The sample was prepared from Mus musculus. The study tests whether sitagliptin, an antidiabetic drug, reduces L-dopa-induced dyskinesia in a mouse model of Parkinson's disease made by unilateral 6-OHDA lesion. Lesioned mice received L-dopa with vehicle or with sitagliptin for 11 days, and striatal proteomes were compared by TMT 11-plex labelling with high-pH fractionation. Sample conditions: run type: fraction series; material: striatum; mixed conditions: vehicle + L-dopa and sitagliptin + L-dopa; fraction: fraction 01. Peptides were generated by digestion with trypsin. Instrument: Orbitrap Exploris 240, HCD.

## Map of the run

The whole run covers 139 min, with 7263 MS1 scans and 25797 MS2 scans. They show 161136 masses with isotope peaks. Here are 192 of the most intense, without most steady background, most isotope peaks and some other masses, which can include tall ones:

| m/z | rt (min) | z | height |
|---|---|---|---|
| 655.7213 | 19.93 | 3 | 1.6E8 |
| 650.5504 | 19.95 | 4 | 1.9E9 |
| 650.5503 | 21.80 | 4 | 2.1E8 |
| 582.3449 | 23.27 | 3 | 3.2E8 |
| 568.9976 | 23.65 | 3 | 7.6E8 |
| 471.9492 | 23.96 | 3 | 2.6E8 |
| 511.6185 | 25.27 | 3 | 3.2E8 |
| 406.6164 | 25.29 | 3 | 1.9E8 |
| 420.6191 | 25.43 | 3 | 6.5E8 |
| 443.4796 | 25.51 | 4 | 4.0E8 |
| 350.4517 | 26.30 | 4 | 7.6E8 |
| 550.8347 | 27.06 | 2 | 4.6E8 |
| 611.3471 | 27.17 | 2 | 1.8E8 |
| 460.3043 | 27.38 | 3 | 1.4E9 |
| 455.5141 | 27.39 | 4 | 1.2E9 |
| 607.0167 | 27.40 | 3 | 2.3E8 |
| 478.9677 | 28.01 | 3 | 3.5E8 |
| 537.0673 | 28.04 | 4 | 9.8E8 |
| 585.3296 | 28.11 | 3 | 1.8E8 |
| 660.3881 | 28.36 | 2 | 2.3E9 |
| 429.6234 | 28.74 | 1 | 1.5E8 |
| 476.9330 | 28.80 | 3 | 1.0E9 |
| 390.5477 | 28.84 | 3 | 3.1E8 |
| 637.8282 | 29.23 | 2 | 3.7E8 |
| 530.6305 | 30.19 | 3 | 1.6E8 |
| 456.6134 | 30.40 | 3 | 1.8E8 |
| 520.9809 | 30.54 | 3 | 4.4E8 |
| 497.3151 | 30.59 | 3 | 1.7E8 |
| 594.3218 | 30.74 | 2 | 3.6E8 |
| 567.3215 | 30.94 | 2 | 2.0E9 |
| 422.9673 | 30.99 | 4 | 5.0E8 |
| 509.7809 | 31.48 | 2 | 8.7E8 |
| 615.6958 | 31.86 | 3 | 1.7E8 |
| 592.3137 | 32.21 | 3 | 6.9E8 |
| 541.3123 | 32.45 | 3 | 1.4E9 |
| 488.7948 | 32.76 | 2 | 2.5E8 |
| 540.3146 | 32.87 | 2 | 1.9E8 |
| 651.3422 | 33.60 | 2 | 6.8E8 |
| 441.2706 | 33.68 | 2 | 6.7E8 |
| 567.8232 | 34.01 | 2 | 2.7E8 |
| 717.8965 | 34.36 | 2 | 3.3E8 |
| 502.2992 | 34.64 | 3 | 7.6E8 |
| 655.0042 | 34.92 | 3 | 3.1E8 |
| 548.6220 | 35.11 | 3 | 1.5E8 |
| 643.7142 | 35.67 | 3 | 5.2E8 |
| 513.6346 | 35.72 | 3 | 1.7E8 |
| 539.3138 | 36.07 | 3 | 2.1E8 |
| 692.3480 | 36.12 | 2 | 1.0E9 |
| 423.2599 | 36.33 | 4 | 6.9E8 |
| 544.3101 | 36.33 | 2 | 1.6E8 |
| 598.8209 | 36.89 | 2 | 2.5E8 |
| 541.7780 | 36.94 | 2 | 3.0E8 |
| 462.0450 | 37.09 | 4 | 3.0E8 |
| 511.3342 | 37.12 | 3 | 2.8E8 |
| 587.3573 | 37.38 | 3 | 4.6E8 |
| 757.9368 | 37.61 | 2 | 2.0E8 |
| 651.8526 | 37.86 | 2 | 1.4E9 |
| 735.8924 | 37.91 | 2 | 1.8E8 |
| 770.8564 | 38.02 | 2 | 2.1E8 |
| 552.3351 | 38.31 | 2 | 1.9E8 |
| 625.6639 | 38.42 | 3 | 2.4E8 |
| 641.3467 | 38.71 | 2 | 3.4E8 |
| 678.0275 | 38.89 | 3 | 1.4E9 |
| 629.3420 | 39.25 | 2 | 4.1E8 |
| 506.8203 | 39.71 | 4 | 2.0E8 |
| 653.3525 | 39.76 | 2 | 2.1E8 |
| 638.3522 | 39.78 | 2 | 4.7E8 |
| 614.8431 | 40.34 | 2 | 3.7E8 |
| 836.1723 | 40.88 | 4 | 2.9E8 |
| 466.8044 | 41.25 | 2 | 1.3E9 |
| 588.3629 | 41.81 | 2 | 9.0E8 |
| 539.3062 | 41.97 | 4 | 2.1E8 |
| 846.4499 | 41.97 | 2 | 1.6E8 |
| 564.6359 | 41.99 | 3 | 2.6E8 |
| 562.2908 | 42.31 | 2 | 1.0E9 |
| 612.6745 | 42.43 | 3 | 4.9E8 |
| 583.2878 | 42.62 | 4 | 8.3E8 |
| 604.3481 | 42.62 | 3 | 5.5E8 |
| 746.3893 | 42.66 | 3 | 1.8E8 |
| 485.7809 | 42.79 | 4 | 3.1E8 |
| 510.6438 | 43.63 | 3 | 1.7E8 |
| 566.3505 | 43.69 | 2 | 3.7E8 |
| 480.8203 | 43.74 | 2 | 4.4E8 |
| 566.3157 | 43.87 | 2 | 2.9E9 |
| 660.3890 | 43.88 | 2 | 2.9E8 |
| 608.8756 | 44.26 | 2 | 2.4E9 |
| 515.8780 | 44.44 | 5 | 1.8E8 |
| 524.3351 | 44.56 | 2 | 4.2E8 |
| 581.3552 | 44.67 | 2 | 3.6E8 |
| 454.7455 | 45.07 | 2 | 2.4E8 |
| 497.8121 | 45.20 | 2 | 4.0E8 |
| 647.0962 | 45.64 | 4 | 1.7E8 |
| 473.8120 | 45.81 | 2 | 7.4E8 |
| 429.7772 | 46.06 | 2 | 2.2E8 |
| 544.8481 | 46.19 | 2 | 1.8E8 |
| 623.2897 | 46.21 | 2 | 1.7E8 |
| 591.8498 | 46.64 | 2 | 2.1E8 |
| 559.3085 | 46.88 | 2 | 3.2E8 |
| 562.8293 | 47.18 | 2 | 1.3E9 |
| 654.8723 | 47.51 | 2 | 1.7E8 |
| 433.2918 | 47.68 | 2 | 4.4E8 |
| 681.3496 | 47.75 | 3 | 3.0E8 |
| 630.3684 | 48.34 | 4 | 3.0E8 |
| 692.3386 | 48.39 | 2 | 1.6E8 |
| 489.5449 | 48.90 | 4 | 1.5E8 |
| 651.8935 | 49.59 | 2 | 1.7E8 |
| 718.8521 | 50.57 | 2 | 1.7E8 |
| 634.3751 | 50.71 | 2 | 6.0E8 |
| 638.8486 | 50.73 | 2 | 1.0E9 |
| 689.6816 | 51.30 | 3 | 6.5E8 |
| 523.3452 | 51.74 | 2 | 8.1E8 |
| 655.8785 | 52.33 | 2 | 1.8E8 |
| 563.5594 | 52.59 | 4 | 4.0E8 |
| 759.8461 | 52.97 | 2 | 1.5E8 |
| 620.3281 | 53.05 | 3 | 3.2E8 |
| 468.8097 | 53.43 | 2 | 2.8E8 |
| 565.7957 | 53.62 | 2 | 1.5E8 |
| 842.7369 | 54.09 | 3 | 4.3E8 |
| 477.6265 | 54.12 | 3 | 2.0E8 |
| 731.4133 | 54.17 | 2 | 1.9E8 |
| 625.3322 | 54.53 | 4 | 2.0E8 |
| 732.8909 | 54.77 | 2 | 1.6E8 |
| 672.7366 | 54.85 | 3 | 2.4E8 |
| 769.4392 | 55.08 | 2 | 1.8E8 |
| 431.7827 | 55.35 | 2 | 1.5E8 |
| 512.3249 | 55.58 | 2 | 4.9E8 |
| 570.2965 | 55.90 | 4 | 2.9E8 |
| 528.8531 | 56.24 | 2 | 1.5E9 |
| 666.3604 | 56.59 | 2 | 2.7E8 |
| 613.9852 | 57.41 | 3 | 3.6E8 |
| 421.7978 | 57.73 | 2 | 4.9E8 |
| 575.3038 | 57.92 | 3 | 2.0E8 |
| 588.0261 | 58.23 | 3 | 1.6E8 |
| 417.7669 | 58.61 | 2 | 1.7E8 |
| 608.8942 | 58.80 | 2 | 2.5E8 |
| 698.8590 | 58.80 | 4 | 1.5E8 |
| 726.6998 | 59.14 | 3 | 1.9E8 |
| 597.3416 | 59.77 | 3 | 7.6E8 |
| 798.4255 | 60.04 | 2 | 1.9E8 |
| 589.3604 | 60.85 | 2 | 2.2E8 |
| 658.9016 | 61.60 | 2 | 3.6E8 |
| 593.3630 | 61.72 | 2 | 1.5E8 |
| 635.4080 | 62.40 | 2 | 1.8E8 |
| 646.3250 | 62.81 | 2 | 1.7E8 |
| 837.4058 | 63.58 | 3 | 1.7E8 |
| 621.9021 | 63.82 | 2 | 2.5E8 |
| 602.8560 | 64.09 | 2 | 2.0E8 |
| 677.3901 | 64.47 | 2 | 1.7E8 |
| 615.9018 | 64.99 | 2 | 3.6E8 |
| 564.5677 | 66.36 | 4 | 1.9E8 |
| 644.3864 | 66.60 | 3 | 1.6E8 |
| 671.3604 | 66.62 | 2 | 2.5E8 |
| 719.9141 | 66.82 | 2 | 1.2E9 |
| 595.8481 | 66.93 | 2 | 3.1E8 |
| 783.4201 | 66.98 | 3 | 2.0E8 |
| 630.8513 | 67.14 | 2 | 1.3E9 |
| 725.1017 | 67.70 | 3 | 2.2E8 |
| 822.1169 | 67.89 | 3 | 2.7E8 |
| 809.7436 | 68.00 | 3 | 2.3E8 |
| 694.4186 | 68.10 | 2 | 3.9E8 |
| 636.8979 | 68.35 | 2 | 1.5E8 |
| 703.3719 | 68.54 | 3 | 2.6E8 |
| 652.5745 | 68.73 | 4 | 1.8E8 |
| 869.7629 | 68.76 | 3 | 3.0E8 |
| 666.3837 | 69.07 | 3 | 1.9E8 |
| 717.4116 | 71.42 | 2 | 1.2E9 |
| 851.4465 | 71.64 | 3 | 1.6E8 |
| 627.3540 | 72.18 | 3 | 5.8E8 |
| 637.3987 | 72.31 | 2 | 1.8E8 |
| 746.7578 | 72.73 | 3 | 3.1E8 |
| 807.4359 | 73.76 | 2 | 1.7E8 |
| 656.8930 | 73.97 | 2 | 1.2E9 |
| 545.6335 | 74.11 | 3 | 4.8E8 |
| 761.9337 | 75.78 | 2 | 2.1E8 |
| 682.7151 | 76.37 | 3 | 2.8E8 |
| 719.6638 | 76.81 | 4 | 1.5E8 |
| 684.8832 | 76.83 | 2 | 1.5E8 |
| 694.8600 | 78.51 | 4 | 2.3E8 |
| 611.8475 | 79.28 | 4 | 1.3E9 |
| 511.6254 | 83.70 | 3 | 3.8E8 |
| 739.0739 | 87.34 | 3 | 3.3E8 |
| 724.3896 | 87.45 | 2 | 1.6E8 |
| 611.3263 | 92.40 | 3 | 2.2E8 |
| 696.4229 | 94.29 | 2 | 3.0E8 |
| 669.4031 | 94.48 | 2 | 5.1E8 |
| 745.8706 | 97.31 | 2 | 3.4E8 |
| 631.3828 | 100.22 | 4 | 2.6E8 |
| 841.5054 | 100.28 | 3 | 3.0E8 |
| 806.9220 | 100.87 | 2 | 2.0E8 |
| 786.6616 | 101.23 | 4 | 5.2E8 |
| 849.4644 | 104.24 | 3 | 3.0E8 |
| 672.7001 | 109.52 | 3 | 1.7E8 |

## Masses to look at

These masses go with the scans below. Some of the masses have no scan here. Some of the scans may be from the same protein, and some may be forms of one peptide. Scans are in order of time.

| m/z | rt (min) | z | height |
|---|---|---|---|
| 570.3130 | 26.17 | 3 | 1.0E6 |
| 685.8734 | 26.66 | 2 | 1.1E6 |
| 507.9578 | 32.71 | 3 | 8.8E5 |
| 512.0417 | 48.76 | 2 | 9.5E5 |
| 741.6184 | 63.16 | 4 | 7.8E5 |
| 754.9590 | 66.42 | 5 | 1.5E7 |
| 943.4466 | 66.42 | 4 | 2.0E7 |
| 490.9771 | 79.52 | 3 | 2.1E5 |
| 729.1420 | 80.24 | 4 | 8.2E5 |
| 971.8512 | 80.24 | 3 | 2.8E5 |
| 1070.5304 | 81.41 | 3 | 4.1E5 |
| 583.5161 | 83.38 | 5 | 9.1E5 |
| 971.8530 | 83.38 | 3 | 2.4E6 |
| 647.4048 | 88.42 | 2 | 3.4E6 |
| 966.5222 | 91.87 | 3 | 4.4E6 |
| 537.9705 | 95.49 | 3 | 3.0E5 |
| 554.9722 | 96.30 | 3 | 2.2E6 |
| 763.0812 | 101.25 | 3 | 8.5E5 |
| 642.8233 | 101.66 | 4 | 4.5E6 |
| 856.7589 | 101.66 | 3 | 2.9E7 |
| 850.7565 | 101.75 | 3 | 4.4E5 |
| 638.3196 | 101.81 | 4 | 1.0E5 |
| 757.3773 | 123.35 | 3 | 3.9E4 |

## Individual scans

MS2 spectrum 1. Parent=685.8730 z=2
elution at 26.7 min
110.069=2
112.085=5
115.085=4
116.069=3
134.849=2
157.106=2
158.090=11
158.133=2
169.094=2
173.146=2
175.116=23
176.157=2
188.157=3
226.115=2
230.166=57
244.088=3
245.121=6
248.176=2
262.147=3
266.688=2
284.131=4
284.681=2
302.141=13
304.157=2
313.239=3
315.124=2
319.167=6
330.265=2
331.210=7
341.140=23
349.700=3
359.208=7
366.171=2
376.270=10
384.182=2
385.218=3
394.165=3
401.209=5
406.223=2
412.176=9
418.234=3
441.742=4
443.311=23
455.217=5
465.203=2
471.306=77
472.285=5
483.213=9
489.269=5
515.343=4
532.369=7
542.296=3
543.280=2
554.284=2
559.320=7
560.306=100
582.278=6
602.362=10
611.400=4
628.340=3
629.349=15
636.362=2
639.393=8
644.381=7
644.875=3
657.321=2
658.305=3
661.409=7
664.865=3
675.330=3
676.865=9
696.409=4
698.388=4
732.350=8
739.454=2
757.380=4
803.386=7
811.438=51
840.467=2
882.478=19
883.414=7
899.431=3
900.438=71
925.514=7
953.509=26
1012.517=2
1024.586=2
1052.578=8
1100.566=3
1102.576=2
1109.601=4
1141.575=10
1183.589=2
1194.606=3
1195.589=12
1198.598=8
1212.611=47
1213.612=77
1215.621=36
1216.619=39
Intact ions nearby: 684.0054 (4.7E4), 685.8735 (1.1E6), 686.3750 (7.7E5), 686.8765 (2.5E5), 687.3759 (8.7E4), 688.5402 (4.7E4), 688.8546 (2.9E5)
Fragment ions: y1 +R (175.12), y2 +S (262.15), y3 +G (319.17), y4 +V (418.23), y5 +A (489.27), y6 +A (560.31), y7 +D (675.33), y8 +G (732.35), y9 +A (803.39), y10 +P (900.44), y11(2+) +K(tmt) (629.35), b2 +(ac)-AK(tmt) (471.31), b4 +PA (639.39), b5 +G (696.41), b6 +D (811.44), b6(2+) (406.22), b7 +A (882.48), b7(2+) (441.74), b8 +A (953.51), b9 +V (1052.58), b10 +G (1109.60), y1-18 (157.11), y1-17 (158.09), y2-17 (245.12), y3-17 (302.14), y4-17 (401.21), y6-18 (542.30), y6-17 (543.28), y7-18 (657.32), y7-17 (658.31), y10-17 (883.41), a2 (443.31), a4 (611.40), a8 (925.51), a9 (1024.59), parent-18(2+) (676.87), internal-PA (169.09), internal-PAG (226.12), internal-AGD (244.09), internal-AGDA (315.12), internal-PAGD (341.14), internal-PAGDA (412.18), internal-PAGDAA (483.21), imm R-17 (112.09), intact tag (230.17)
Candidate: (ac)-AK(tmt)PAGDAAVGSR 99%
Source protein: tRNA endonuclease ANKZF1 (Ankzf1, Q80UU1)

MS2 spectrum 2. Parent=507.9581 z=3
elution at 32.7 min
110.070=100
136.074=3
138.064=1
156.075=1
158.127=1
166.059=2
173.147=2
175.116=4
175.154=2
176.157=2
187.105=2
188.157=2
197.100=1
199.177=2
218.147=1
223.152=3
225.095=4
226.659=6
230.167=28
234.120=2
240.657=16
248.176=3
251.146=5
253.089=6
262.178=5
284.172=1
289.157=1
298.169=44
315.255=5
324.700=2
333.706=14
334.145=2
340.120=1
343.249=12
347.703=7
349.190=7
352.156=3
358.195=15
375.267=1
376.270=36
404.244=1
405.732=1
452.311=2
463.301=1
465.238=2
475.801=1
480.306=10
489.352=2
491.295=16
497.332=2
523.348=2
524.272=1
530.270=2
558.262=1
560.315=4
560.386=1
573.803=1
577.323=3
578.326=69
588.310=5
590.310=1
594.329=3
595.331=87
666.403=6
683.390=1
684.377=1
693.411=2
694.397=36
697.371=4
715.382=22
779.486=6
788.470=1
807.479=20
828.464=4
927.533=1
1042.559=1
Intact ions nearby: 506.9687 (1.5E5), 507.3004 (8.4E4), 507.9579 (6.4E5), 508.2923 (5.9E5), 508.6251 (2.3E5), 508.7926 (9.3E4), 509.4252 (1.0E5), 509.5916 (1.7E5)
Fragment ions: y1 +K(tmt) (376.27), y2 +D (491.30), y3 +S (578.33), y4 +H (715.38), y4(2+) (358.20), y5 +L (828.46), y6 +V (927.53), y7 +D (1042.56), y8(2+) +H (590.31), b1 +(tmt)-L (343.25), b2 +H (480.31), b2(2+) (240.66), b3 +D (595.33), b3(2+) (298.17), b4 +V (694.40), b4(2+) (347.70), b5 +L (807.48), b5(2+) (404.24), b8(2+) +HSD (573.80), y3-18 (560.32), y4-18 (697.37), y4-18(2+) (349.19), y5-18(2+) (405.73), b3-18 (577.32), a1 (315.26), a2 (452.31), a4 (666.40), a5 (779.49), internal-HS-28 (197.10), internal-LH-28 (223.15), internal-HS (225.10), internal-LH (251.15), internal-HD (253.09), internal-HSD (340.12), internal-HDV (352.16), internal-HDVL (465.24), imm H (110.07), intact tag (230.17)
Candidate: (tmt)-LHDVLHSDK(tmt) 99%
Source protein: Cyclin-dependent kinase 5 (Cdk5, P49615)

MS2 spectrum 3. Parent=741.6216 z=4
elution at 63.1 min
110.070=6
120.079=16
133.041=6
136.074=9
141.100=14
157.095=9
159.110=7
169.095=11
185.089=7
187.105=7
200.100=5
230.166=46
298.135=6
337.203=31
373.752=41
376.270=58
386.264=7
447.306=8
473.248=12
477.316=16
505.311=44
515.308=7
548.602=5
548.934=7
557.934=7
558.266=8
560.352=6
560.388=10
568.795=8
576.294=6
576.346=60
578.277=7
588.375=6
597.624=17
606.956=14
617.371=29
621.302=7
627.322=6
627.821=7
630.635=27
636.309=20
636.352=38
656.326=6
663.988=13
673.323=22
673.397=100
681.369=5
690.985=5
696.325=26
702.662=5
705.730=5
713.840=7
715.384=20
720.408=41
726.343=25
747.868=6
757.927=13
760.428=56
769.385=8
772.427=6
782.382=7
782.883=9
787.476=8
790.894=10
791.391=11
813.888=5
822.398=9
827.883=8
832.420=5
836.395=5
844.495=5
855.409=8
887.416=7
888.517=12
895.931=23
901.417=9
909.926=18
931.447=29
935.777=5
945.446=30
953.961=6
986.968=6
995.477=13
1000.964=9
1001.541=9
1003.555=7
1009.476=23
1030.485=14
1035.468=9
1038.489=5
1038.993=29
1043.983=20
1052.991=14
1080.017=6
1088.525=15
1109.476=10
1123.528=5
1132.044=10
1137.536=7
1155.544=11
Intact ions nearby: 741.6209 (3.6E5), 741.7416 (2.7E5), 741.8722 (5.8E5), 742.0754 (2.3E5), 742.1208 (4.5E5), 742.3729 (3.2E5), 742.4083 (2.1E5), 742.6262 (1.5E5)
Fragment ions: y1 +K(tmt) (376.27), y2 +E (505.31), y3 +A (576.35), y4 +P (673.40), y4(2+) (337.20), y5 +S (760.43), b1 +(tmt)-R (386.26), b8 (1155.54), b8(2+) (578.28), b9(2+) +R (656.33), b12(2+) +LSC(cam) (836.40), b12(3+) (557.93), b13(2+) +F (909.93), b13(3+) (606.96), b14(2+) +A (945.45), b14(3+) (630.64), b15(2+) +Q (1009.48), b15(3+) (673.32), b16(2+) +S (1052.99), y15-17(2+) (953.96), b8-18 (1137.54), b11-17(2+) (747.87), b12-17(2+) (827.88), b13-17(2+) (901.42), b15-17(2+) (1000.96), b16-18(2+) (1043.98), internal-PA-28 (141.10), internal-SP-28 (157.10), internal-SV-28 (159.11), internal-PA (169.10), internal-SP (185.09), internal-SV (187.11), internal-AQ (200.10), internal-PAE (298.14), imm F (120.08), imm C(cam) (133.04), imm Y (136.07), intact tag (230.17), b12(3+) isotope (558.27)
Candidate: (tmt)-RYFGGTEDRLSC(cam)FAQSVSPAEK(tmt) 99%
Source protein: Fascin (Fscn1, Q61553)

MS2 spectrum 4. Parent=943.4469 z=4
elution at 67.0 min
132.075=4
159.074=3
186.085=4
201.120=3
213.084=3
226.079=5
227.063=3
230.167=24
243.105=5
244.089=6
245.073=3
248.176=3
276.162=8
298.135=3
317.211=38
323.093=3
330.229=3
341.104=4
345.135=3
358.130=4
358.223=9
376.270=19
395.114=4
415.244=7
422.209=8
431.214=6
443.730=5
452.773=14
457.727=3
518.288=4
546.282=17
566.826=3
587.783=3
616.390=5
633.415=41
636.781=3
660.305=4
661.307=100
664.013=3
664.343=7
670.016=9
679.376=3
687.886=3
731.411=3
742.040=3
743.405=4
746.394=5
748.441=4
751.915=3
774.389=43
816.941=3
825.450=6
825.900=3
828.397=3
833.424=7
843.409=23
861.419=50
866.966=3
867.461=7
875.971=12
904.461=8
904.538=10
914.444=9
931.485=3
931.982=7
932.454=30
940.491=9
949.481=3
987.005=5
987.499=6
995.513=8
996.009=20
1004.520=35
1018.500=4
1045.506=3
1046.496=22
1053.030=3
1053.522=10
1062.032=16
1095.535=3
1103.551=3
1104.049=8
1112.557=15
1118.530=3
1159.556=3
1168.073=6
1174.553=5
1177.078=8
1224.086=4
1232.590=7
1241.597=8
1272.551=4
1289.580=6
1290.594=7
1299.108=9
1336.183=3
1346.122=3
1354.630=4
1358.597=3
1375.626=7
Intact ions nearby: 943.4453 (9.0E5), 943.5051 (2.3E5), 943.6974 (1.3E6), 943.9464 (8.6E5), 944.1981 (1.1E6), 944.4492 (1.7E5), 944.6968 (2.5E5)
Fragment ions: y1 +K(tmt) (376.27), y3 +TR (633.42), y3(2+) (317.21), y4 +D (748.44), y5 +R (904.54), y5(2+) (452.77), y7(2+) +ID (566.83), y9(2+) +LE (687.89), y10(2+) +Q (751.92), y11(2+) +F (825.45), y12(2+) +T (875.97), y13(2+) +E (940.49), y14(2+) +Q (1004.52), y14(3+) (670.02), y15(2+) +D (1062.03), y16(2+) +T (1112.56), y16(3+) (742.04), y17(2+) +E (1177.08), y18(2+) +E (1241.60), y19(2+) +D (1299.11), b1 +(tmt)-Q (358.22), b2 +G (415.24), b3 +M (546.28), b4 +D (661.31), b5 +L (774.39), b6 +S (861.42), b7 +A (932.45), b8 +N (1046.50), b9 +Q (1174.55), b10 +D (1289.58), y3-17 (616.39), y4-17 (731.41), y9-17(2+) (679.38), y10-17(2+) (743.41), y11-17(2+) (816.94), y12-18(2+) (866.97), y12-17(2+) (867.46), y13-18(2+) (931.49), y13-17(2+) (931.98), y14-18(2+) (995.51), y14-17(2+) (996.01), y15-18(2+) (1053.03), y15-17(2+) (1053.52), y16-18(2+) (1103.55), y16-17(2+) (1104.05), y17-18(2+) (1168.07), y18-18(2+) (1232.59), y19-17(2+) (1290.59), y20-17(2+) (1354.63), b6-18 (843.41), b7-18 (914.44), b10-17 (1272.55), a1 (330.23), a3 (518.29), a5 (746.39), a6 (833.42), a7 (904.46), a8 (1018.50), internal-SA (159.07), internal-AN (186.09), internal-LS (201.12), internal-DE-18 (227.06), internal-NQ (243.11), internal-QD (244.09), internal-DE (245.07), internal-TDQ (345.14), internal-NQD (358.13), intact tag (230.17)
Candidate: (tmt)-QGMDLSANQDEETDQETFQLEIDRDTRK(tmt) 99%
Source protein: Fascin (Fscn1, Q61553)

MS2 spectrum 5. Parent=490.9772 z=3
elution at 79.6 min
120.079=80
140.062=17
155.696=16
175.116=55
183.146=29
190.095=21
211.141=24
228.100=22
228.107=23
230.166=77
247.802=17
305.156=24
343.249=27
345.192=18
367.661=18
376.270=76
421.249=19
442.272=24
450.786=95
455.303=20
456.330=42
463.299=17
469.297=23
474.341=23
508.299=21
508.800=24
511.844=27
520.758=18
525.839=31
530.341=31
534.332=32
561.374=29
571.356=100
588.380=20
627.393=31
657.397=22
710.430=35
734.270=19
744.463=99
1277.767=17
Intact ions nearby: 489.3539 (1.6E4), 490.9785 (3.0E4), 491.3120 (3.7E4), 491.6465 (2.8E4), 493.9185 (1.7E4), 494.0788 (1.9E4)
Fragment ions: y1 +R (175.12), y3 +VF (421.25), y4 +I (534.33), y6 +PI (744.46), y7(2+) +R (450.79), y8(2+) +N(deam) (508.30), b1 +(tmt)-L (343.25), b2 +I (456.33), b3 +N(deam) (571.36), b6(2+) +RPI (469.30), b7(2+) +I (525.84), y2-17 (305.16), y7-17(2+) (442.27), b4-17 (710.43), internal-PI-28 (183.15), internal-PI (211.14), imm F (120.08), intact tag (230.17), y8(2+) isotope (508.80)
Candidate: (tmt)-LIN(deam)RPIIVFR 99%
Source protein: Fascin (Fscn1, Q61553)

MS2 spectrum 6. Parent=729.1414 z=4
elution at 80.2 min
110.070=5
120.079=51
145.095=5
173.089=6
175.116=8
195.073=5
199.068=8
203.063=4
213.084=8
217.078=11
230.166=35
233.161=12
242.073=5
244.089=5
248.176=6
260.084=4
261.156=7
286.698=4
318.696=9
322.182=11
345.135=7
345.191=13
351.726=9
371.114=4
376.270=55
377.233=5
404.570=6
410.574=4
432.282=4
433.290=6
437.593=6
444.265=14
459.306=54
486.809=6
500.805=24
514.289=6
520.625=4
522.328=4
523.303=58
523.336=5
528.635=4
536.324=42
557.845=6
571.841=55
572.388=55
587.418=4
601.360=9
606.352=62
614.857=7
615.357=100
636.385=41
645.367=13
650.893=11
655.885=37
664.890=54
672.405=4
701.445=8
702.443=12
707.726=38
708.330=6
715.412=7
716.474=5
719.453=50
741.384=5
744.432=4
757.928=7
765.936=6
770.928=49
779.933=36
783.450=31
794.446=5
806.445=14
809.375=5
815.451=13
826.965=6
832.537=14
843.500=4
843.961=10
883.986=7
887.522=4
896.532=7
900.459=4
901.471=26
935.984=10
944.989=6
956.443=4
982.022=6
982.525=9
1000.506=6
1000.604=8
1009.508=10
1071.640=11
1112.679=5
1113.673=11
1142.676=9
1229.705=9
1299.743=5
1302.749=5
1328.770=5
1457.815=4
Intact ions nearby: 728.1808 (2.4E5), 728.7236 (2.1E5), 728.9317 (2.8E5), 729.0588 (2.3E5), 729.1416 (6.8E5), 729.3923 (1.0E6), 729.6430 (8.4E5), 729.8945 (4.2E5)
Fragment ions: y1 +K(tmt) (376.27), y2 +M(ox) (523.30), y3 +L (636.39), y3(2+) (318.70), y4 +F (783.45), y5 +L (896.53), b1 +(tmt)-K(tmt) (587.42), b2 +N(deam) (702.44), b2(2+) (351.73), b4 +GQ (887.52), b4(2+) (444.27), b5 +L (1000.60), b5(2+) (500.81), b6 +A (1071.64), b6(2+) (536.32), b7 +A (1142.68), b7(2+) (571.84), b8 +S (1229.71), b8(2+) (615.36), b9 +V (1328.77), b9(2+) (664.89), b10 +E (1457.82), b11(2+) +T (779.93), b12(2+) +A (815.45), b13(2+) +G (843.96), b14(2+) +D (901.47), b15(2+) +S (944.99), b16(2+) +E (1009.51), y2-64 (459.31), y3-64 (572.39), y3-64(2+) (286.70), y4-64 (719.45), y5-64 (832.54), b8-18(2+) (606.35), b9-18(2+) (655.89), b11-18(2+) (770.93), b12-18(2+) (806.45), b15-18(2+) (935.98), b16-18(2+) (1000.51), internal-TA-28 (145.10), internal-TA (173.09), internal-SE-18 (199.07), internal-DS (203.06), internal-SE (217.08), internal-LF-28 (233.16), internal-GDS-18 (242.07), internal-AGD (244.09), internal-GDS (260.08), internal-LF (261.16), internal-TAGD (345.14), imm F (120.08), intact tag (230.17)
Candidate: (tmt)-K(tmt)N(deam)GQLAASVETAGDSELFLM(ox)K(tmt) 99%
Source protein: Fascin (Fscn1, Q61553)

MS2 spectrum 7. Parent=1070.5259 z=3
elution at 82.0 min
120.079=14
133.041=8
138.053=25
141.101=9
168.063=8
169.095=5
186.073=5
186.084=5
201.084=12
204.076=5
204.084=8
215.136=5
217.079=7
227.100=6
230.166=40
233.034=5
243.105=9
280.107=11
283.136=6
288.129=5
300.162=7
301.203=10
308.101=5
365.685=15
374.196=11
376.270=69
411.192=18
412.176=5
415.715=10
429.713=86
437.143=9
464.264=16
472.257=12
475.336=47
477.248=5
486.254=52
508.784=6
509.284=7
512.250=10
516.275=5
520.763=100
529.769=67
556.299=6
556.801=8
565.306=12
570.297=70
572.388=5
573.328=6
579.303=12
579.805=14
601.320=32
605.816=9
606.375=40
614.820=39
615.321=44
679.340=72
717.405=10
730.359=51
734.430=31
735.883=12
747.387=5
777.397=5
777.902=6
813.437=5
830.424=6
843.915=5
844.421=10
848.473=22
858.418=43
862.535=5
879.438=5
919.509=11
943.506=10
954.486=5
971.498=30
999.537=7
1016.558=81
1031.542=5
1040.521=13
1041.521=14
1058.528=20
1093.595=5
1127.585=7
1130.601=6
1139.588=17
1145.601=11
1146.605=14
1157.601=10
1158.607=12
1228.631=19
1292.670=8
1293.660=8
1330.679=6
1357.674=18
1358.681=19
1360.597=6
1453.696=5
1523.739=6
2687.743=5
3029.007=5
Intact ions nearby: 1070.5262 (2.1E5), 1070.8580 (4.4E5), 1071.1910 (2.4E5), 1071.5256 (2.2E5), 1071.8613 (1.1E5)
Fragment ions: none made
Candidate: unassigned

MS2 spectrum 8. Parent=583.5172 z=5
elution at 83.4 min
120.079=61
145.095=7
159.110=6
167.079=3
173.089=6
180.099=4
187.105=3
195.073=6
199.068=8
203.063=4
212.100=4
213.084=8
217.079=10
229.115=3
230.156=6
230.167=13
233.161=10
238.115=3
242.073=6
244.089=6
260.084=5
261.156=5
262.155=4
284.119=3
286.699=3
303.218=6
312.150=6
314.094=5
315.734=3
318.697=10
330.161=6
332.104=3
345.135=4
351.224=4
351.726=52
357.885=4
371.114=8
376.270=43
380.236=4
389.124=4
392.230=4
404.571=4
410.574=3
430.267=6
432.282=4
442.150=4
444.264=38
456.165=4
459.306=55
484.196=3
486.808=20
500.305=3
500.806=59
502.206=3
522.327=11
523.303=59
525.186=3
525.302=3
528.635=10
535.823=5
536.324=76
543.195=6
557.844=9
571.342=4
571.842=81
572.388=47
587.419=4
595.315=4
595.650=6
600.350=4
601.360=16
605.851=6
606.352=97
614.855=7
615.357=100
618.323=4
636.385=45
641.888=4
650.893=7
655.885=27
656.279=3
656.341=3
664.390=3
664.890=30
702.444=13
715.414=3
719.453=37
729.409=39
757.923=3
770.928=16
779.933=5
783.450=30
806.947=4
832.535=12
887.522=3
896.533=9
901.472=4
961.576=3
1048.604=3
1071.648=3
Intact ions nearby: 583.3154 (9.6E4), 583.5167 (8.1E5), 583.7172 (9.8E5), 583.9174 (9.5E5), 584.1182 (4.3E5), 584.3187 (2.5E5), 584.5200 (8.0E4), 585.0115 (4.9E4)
Same neutral mass as scan 6, at another charge, but 3 min later. Shared peaks include that scan's b11(2+), b14(2+), y1, y2, y3, y3(2+), y4 and y5.
Fragment ions: y1 +K(tmt) (376.27), y2 +M(ox) (523.30), y2(2+) (262.16), y3 +L (636.39), y3(2+) (318.70), y4 +F (783.45), y4(2+) (392.23), y5 +L (896.53), b1 +(tmt)-K(tmt) (587.42), b2 +N(deam) (702.44), b2(2+) (351.73), b3(2+) +G (380.24), b4 +Q (887.52), b4(2+) (444.26), b5(2+) +L (500.81), b6 +A (1071.65), b6(2+) (536.32), b7(2+) +A (571.84), b8(2+) +S (615.36), b9(2+) +V (664.89), b10(2+) +E (729.41), b11(2+) +T (779.93), b14(2+) +AGD (901.47), y2-64 (459.31), y2-64(2+) (230.16), y3-64 (572.39), y3-64(2+) (286.70), y4-64 (719.45), y5-64 (832.54), y6-64 (961.58), y7-64 (1048.60), b8-18(2+) (606.35), b9-18(2+) (655.89), b11-18(2+) (770.93), internal-TA-28 (145.10), internal-SV-28 (159.11), internal-TA (173.09), internal-SV (187.11), internal-SE-18 (199.07), internal-DS (203.06), internal-SE (217.08), internal-VE (229.12), internal-LF-28 (233.16), internal-GDS-18 (242.07), internal-AGD (244.09), internal-GDS (260.08), internal-LF (261.16), internal-VET-18 (312.15), internal-DSE-18 (314.09), internal-VET (330.16), internal-DSE (332.10), internal-TAGD (345.14), internal-GDSE (389.12), imm F (120.08), intact tag (230.17)
Candidate: (tmt)-K(tmt)N(deam)GQLAASVETAGDSELFLM(ox)K(tmt) 99%
Source protein: Fascin (Fscn1, Q61553)

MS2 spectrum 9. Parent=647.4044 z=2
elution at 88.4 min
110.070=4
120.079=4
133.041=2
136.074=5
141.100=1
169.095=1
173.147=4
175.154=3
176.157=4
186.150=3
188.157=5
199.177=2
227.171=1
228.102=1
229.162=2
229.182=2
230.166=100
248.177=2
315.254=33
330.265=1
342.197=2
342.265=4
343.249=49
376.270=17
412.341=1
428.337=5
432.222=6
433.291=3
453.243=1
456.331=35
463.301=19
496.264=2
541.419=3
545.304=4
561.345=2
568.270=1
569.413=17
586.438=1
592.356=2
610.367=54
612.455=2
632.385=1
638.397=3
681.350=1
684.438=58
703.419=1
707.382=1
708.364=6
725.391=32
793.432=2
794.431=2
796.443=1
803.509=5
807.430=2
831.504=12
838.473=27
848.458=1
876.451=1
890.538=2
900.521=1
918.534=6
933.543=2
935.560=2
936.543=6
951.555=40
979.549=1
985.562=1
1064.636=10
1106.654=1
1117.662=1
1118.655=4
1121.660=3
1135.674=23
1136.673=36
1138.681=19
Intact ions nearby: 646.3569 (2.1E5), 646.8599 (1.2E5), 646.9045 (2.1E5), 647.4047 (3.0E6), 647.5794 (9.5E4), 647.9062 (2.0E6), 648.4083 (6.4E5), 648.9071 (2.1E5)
Fragment ions: y1 +K(tmt) (376.27), y2 +S (463.30), y3 +F (610.37), y4 +D (725.39), y5 +L (838.47), y6 +L (951.56), b1 +(tmt)-I (343.25), b2 +L (456.33), b3 +L (569.41), b4 +D (684.44), b5 +F (831.50), b6 +S (918.53), y3-18 (592.36), y4-18 (707.38), y4-17 (708.36), y6-18 (933.54), b6-18 (900.52), a1 (315.25), a2 (428.34), a3 (541.42), a5 (803.51), a6 (890.54), parent-18(2+) (638.40), internal-LL-28 (199.18), internal-LL (227.17), internal-LLD (342.20), imm F (120.08), intact tag (230.17)
Candidate: (tmt)-ILLDFSK(tmt) 99%
Source protein: Glucocorticoid receptor (Nr3c1, P06537)

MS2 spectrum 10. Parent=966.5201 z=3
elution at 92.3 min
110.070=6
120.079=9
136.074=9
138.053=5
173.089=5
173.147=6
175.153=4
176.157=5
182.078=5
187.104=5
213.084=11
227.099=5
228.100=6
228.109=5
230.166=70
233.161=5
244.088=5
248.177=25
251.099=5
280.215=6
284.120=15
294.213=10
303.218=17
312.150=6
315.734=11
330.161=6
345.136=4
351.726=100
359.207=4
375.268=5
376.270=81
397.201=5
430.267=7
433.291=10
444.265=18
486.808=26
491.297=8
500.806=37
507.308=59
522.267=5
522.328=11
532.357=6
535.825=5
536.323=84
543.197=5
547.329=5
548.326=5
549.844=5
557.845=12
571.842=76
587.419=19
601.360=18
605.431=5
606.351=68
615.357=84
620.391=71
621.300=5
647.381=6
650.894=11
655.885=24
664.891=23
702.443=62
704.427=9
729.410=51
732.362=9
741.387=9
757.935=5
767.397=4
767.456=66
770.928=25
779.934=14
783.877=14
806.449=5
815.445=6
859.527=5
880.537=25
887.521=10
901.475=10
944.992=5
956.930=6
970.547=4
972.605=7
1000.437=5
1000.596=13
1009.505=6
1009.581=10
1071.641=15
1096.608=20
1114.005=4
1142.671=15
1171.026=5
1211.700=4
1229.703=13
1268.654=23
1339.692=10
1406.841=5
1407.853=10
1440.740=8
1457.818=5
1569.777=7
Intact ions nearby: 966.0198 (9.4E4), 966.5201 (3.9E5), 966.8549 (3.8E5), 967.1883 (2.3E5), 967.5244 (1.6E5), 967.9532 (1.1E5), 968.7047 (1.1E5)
Relative to scan 6, the neutral mass is about 16.00 Da lighter. Recurring here: scan 6's b9(2+), b10, b11(2+), b12(2+), b14(2+), b15(2+), b16(2+) and y1. Shifted by that mass: that scan's y2 to 507.31, y3 to 620.39, y4 to 767.46, y5 to 880.54.
Fragment ions: y1 +K(tmt) (376.27), y2 +M (507.31), y3 +L (620.39), y4 +F (767.46), y5 +L (880.54), y6 +E (1009.58), y7 +S (1096.61), y9 +GD (1268.65), y10 +A (1339.69), y11 +T (1440.74), y12 +E (1569.78), b1 +(tmt)-K(tmt) (587.42), b1(2+) (294.21), b2 +N(deam) (702.44), b2(2+) (351.73), b4 +GQ (887.52), b4(2+) (444.27), b5 +L (1000.60), b5(2+) (500.81), b6 +A (1071.64), b6(2+) (536.32), b7 +A (1142.67), b7(2+) (571.84), b8 +S (1229.70), b8(2+) (615.36), b9(2+) +V (664.89), b10 +E (1457.82), b10(2+) (729.41), b11(2+) +T (779.93), b12(2+) +A (815.45), b14(2+) +GD (901.48), b15(2+) +S (944.99), b16(2+) +E (1009.51), b8-18 (1211.70), b8-18(2+) (606.35), b9-18(2+) (655.89), b11-18(2+) (770.93), b12-18(2+) (806.45), a4 (859.53), a5 (972.61), internal-TA (173.09), internal-SV (187.10), internal-AGD (244.09), internal-VET-18 (312.15), internal-VET (330.16), internal-TAGD (345.14), imm F (120.08), intact tag (230.17)
Candidate: (tmt)-K(tmt)N(deam)GQLAASVETAGDSELFLMK(tmt) 99%
Source protein: Fascin (Fscn1, Q61553)

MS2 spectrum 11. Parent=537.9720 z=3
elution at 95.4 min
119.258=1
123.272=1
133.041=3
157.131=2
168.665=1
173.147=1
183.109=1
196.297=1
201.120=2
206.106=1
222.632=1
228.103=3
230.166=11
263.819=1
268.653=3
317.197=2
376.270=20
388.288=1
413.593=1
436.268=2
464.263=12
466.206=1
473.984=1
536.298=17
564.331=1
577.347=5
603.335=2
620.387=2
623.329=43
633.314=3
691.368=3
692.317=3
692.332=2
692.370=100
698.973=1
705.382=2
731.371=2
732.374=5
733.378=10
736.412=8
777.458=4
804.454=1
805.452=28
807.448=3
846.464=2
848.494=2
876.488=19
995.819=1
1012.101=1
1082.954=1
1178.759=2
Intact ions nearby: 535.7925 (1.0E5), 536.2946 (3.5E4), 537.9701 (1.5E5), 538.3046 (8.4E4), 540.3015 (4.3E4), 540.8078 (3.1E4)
Fragment ions: y1 +K(tmt) (376.27), y2 +C(cam) (536.30), y2(2+) (268.65), y3 +S (623.33), y4 +L (736.41), y5 +A (807.45), b1 +(tmt)-S (317.20), b2 +F (464.26), b3 +L (577.35), b4 +D (692.37), b5 +L (805.45), b6 +A (876.49), a2 (436.27), a5 (777.46), a6 (848.49), internal-LS-18 (183.11), internal-LS (201.12), imm C(cam) (133.04), intact tag (230.17)
Candidate: (tmt)-SFLDLALSC(cam)K(tmt) 99%
Source protein: Phospholipid-transporting ATPase IB (Atp8a2, P98200)

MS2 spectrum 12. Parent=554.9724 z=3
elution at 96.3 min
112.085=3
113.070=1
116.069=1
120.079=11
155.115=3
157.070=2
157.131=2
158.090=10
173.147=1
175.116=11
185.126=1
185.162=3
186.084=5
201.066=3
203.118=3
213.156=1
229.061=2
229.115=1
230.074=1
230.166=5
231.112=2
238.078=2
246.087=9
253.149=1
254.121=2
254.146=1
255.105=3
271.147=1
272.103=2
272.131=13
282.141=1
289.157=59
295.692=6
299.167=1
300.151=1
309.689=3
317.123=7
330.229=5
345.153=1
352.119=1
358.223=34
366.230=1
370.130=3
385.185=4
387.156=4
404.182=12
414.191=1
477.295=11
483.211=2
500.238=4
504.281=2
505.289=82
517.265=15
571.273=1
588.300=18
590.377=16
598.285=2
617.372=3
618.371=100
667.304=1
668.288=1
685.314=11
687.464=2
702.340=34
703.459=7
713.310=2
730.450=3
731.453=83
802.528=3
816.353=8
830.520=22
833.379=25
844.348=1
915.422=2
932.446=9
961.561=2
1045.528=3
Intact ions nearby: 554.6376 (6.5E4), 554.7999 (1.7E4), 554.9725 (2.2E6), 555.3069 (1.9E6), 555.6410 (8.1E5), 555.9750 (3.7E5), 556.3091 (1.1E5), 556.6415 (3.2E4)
Fragment ions: y1 +R (175.12), y2 +N (289.16), y3 +D (404.18), y4 +L (517.27), y5 +A (588.30), y6 +N (702.34), y7 +M (833.38), y8 +V (932.45), y9 +L (1045.53), b1 +(tmt)-Q (358.22), b2 +F (505.29), b3 +I (618.37), b4 +L (731.45), b5 +V (830.52), b6 +M (961.56), y1-17 (158.09), y2-18 (271.15), y2-17 (272.13), y3-17 (387.16), y4-17 (500.24), y5-17 (571.27), y6-17 (685.31), y7-17 (816.35), y8-17 (915.42), a1 (330.23), a2 (477.30), a3 (590.38), a4 (703.46), a5 (802.53), internal-AL-28 (157.13), internal-AL (185.13), internal-LV-28 (185.16), internal-NA (186.08), internal-VM-28 (203.12), internal-LV (213.16), internal-LD (229.12), internal-DN (230.07), internal-VM (231.11), internal-MN (246.09), internal-NAL (299.17), internal-ALD (300.15), internal-MNA (317.12), internal-VMN (345.15), internal-NALD (414.19), imm R-17 (112.09), imm F (120.08), intact tag (230.17)
Candidate: (tmt)-QFILVMNALDNR 99%
Source protein: SUMO-activating enzyme subunit 2 (Uba2, Q9Z1F9)

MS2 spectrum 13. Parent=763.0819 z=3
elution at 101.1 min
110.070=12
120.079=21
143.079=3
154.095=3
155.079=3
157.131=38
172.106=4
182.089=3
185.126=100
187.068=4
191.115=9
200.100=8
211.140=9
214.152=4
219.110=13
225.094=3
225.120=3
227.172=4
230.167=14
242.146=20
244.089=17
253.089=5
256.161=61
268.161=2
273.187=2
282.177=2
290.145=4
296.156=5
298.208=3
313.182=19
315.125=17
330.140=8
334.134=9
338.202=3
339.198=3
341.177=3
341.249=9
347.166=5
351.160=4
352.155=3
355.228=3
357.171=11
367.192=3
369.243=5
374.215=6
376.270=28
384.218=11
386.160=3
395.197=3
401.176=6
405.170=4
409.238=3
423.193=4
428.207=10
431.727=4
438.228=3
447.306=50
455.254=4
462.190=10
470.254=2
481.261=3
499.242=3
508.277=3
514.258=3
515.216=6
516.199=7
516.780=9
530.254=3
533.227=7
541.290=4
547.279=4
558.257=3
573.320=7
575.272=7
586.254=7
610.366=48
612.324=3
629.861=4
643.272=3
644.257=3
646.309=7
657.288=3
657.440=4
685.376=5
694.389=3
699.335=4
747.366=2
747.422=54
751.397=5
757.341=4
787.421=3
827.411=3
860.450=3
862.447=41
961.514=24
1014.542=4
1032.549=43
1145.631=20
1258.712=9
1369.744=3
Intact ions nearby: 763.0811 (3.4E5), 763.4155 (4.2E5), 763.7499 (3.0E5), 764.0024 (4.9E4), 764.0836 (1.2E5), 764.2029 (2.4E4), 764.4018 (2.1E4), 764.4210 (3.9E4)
Fragment ions: none made
Candidate: unassigned

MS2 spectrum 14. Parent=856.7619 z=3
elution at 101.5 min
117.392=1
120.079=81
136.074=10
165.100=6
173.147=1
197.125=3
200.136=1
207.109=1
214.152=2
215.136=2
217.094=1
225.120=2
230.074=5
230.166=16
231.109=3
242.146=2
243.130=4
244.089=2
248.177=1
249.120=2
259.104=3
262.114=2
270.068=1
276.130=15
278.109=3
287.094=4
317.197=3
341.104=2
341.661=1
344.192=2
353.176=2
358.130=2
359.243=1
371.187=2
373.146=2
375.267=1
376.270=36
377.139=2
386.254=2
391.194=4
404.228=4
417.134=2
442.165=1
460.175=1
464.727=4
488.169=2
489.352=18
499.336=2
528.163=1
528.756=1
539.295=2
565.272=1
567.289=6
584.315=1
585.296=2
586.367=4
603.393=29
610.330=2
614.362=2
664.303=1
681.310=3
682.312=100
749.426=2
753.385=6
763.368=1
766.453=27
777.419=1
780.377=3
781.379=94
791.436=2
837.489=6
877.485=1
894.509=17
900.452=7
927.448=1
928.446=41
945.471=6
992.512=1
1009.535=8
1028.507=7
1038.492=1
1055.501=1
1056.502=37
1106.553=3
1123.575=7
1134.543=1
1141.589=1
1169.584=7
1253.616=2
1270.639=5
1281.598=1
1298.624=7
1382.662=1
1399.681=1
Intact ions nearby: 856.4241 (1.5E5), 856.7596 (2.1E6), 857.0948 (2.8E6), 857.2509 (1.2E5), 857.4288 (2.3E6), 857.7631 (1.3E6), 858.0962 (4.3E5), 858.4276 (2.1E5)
Fragment ions: y1 +K(tmt) (376.27), y2 +I (489.35), y3 +N (603.39), y4 +Y (766.45), y5 +A (837.49), y6 +G (894.51), y7 +D (1009.54), y8 +N (1123.58), y9 +F (1270.64), y10 +E (1399.68), b1 +(tmt)-S (317.20), b2 +S (404.23), b3 +Y (567.29), b4 +D (682.31), b5 +V (781.38), b6 +F (928.45), b7 +Q (1056.50), b8 +L (1169.58), b9 +E (1298.62), y1-17 (359.24), y3-17 (586.37), y4-17 (749.43), y6-17 (877.49), y7-17 (992.51), y8-17 (1106.55), y9-17 (1253.62), y10-17 (1382.66), b4-18 (664.30), b5-18 (763.37), b7-18 (1038.49), b9-17 (1281.60), a3 (539.30), a5 (753.39), a6 (900.45), a7 (1028.51), a8 (1141.59), internal-QL-28 (214.15), internal-LE-28 (215.14), internal-LE-18 (225.12), internal-ND (230.07), internal-QL (242.15), internal-LE (243.13), internal-DGA (244.09), internal-FN (262.11), internal-FQ (276.13), internal-YN (278.11), internal-NDG (287.09), internal-QLE-18 (353.18), internal-NDGA (358.13), internal-QLE (371.19), internal-FND (377.14), internal-YNI (391.19), imm F (120.08), imm Y (136.07), intact tag (230.17)
Candidate: (tmt)-SSYDVFQLEFNDGAYNIK(tmt) 99%
Source protein: Fascin (Fscn1, Q61553)

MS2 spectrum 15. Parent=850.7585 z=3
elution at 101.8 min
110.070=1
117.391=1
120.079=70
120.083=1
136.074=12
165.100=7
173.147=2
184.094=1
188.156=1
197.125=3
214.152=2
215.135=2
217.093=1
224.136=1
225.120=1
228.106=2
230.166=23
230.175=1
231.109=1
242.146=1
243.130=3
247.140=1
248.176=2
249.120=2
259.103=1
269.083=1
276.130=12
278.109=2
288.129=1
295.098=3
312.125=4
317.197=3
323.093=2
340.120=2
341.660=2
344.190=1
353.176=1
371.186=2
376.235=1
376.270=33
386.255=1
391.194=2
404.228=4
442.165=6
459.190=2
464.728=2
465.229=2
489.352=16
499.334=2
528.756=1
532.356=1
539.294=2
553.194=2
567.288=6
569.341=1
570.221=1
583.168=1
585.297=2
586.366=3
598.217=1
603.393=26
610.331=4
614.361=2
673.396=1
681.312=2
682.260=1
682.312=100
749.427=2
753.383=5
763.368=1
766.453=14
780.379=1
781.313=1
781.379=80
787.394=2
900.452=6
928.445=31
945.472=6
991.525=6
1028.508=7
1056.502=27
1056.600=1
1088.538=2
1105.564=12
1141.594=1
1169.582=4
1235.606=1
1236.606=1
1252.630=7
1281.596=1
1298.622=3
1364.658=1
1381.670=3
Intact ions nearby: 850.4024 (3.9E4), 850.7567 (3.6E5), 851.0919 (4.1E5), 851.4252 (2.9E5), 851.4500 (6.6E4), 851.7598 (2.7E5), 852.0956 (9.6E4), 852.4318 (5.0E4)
Relative to scan 14, this peptide measures about 18.01 Da lighter. Recurring here: scan 14's b6, b7, b8, b9, y1, y2, y3 and y4. Moved by the same mass: that scan's y7 to 991.53, y8 to 1105.56, y9 to 1252.63, y10 to 1381.67.
Fragment ions: y1 +K(tmt) (376.27), y2 +I (489.35), y3 +N (603.39), y4 +Y (766.45), y7 +D(-h2o)GA (991.53), y8 +N (1105.56), y9 +F (1252.63), y10 +E (1381.67), b1 +(tmt)-S (317.20), b2 +S (404.23), b3 +Y (567.29), b4 +D (682.31), b5 +V (781.38), b6 +F (928.45), b7 +Q (1056.50), b8 +L (1169.58), b9 +E (1298.62), y3-17 (586.37), y4-17 (749.43), y8-17 (1088.54), y9-17 (1235.61), b5-18 (763.37), b9-17 (1281.60), a2 (376.24), a3 (539.29), a5 (753.38), a6 (900.45), a7 (1028.51), a8 (1141.59), internal-QL-28 (214.15), internal-LE-28 (215.14), internal-LE-18 (225.12), internal-QL (242.15), internal-LE (243.13), internal-VF (247.14), internal-ND(-h2o)G (269.08), internal-FQ (276.13), internal-YN (278.11), internal-ND(-h2o)GA (340.12), internal-QLE-18 (353.18), internal-QLE (371.19), internal-YNI (391.19), imm F (120.08), imm Y (136.07), intact tag (230.17), y9-17 isotope (1236.61)
Candidate: (tmt)-SSYDVFQLEFND(-h2o)GAYNIK(tmt) 85%
Source protein: Fascin (Fscn1, Q61553)

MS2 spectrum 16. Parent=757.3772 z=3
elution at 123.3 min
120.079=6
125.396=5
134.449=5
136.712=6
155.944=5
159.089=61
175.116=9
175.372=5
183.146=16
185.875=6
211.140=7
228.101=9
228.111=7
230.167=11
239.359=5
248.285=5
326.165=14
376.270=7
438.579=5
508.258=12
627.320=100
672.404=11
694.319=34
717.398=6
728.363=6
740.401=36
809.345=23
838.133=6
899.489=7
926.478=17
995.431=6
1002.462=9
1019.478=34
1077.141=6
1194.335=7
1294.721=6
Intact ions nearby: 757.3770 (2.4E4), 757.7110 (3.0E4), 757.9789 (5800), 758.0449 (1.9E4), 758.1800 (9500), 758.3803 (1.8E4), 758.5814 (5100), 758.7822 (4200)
Fragment ions: y1 +R (175.12), y3 +WF (508.26), y5 +GE (694.32), y6 +N(deam) (809.35), y8 +PL (1019.48), b5 (627.32), b6 +I (740.40), b7 +W (926.48), internal-PL-28 (183.15), internal-PL (211.14), internal-PLD (326.17), imm F (120.08), imm W (159.09), intact tag (230.17)
Candidate: (tmt)-GGPADIWPLDPLN(deam)GEWFR 75%
Source protein: N-acylethanolamine-hydrolyzing acid amidase (Naaa, Q9D7V9), if the peptide is right

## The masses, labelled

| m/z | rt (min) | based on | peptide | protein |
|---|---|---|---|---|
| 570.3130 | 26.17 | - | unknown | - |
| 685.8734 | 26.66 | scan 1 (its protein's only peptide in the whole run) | (ac)-AK(tmt)PAGDAAVGSR | Ankzf1 (rests on one peptide) |
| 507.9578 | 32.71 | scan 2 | (tmt)-LHDVLHSDK(tmt) | Cdk5 |
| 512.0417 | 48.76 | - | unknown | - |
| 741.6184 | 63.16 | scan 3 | (tmt)-RYFGGTEDRLSC(cam)FAQSVSPAEK(tmt) | Fscn1 |
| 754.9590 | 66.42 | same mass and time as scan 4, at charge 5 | (tmt)-QGMDLSANQDEETDQETFQLEIDRDTRK(tmt) | Fscn1 |
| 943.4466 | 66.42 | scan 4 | (tmt)-QGMDLSANQDEETDQETFQLEIDRDTRK(tmt) | Fscn1 |
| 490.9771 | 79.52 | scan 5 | (tmt)-LIN(deam)RPIIVFR | Fscn1 |
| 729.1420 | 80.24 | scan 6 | (tmt)-K(tmt)N(deam)GQLAASVETAGDSELFLM(ox)K(tmt) | Fscn1 |
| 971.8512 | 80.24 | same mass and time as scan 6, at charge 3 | (tmt)-K(tmt)N(deam)GQLAASVETAGDSELFLM(ox)K(tmt) | Fscn1 |
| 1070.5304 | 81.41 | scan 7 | unknown | - |
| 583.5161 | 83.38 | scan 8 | (tmt)-K(tmt)N(deam)GQLAASVETAGDSELFLM(ox)K(tmt) | Fscn1 |
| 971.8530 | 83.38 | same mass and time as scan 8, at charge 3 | (tmt)-K(tmt)N(deam)GQLAASVETAGDSELFLM(ox)K(tmt) | Fscn1 |
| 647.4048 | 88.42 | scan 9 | (tmt)-ILLDFSK(tmt) | Nr3c1 |
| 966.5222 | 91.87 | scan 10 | (tmt)-K(tmt)N(deam)GQLAASVETAGDSELFLMK(tmt) | Fscn1 |
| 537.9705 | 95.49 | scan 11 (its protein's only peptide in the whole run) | (tmt)-SFLDLALSC(cam)K(tmt) | Atp8a2 (rests on one peptide) |
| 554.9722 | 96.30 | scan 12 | (tmt)-QFILVMNALDNR | Uba2 |
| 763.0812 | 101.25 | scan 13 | unknown | - |
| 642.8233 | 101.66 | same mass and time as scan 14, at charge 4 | (tmt)-SSYDVFQLEFNDGAYNIK(tmt) | Fscn1 |
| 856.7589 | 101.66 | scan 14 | (tmt)-SSYDVFQLEFNDGAYNIK(tmt) | Fscn1 |
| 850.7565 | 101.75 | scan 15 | (tmt)-SSYDVFQLEFND(-h2o)GAYNIK(tmt) | Fscn1 |
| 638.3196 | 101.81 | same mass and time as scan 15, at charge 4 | (tmt)-SSYDVFQLEFND(-h2o)GAYNIK(tmt) | Fscn1 |
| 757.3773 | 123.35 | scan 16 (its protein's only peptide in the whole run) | (tmt)-GGPADIWPLDPLN(deam)GEWFR (uncertain) | Naaa, if the peptide is right (rests on one peptide) |

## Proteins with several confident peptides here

- Scans 3, 4, 5, 6, 8, 10, 14 and 15: 5 peptides of Fascin (Fscn1, Q61553). These scans cover residues 110-131, 277-304, 359-389 and 409-426 of its 493 residues.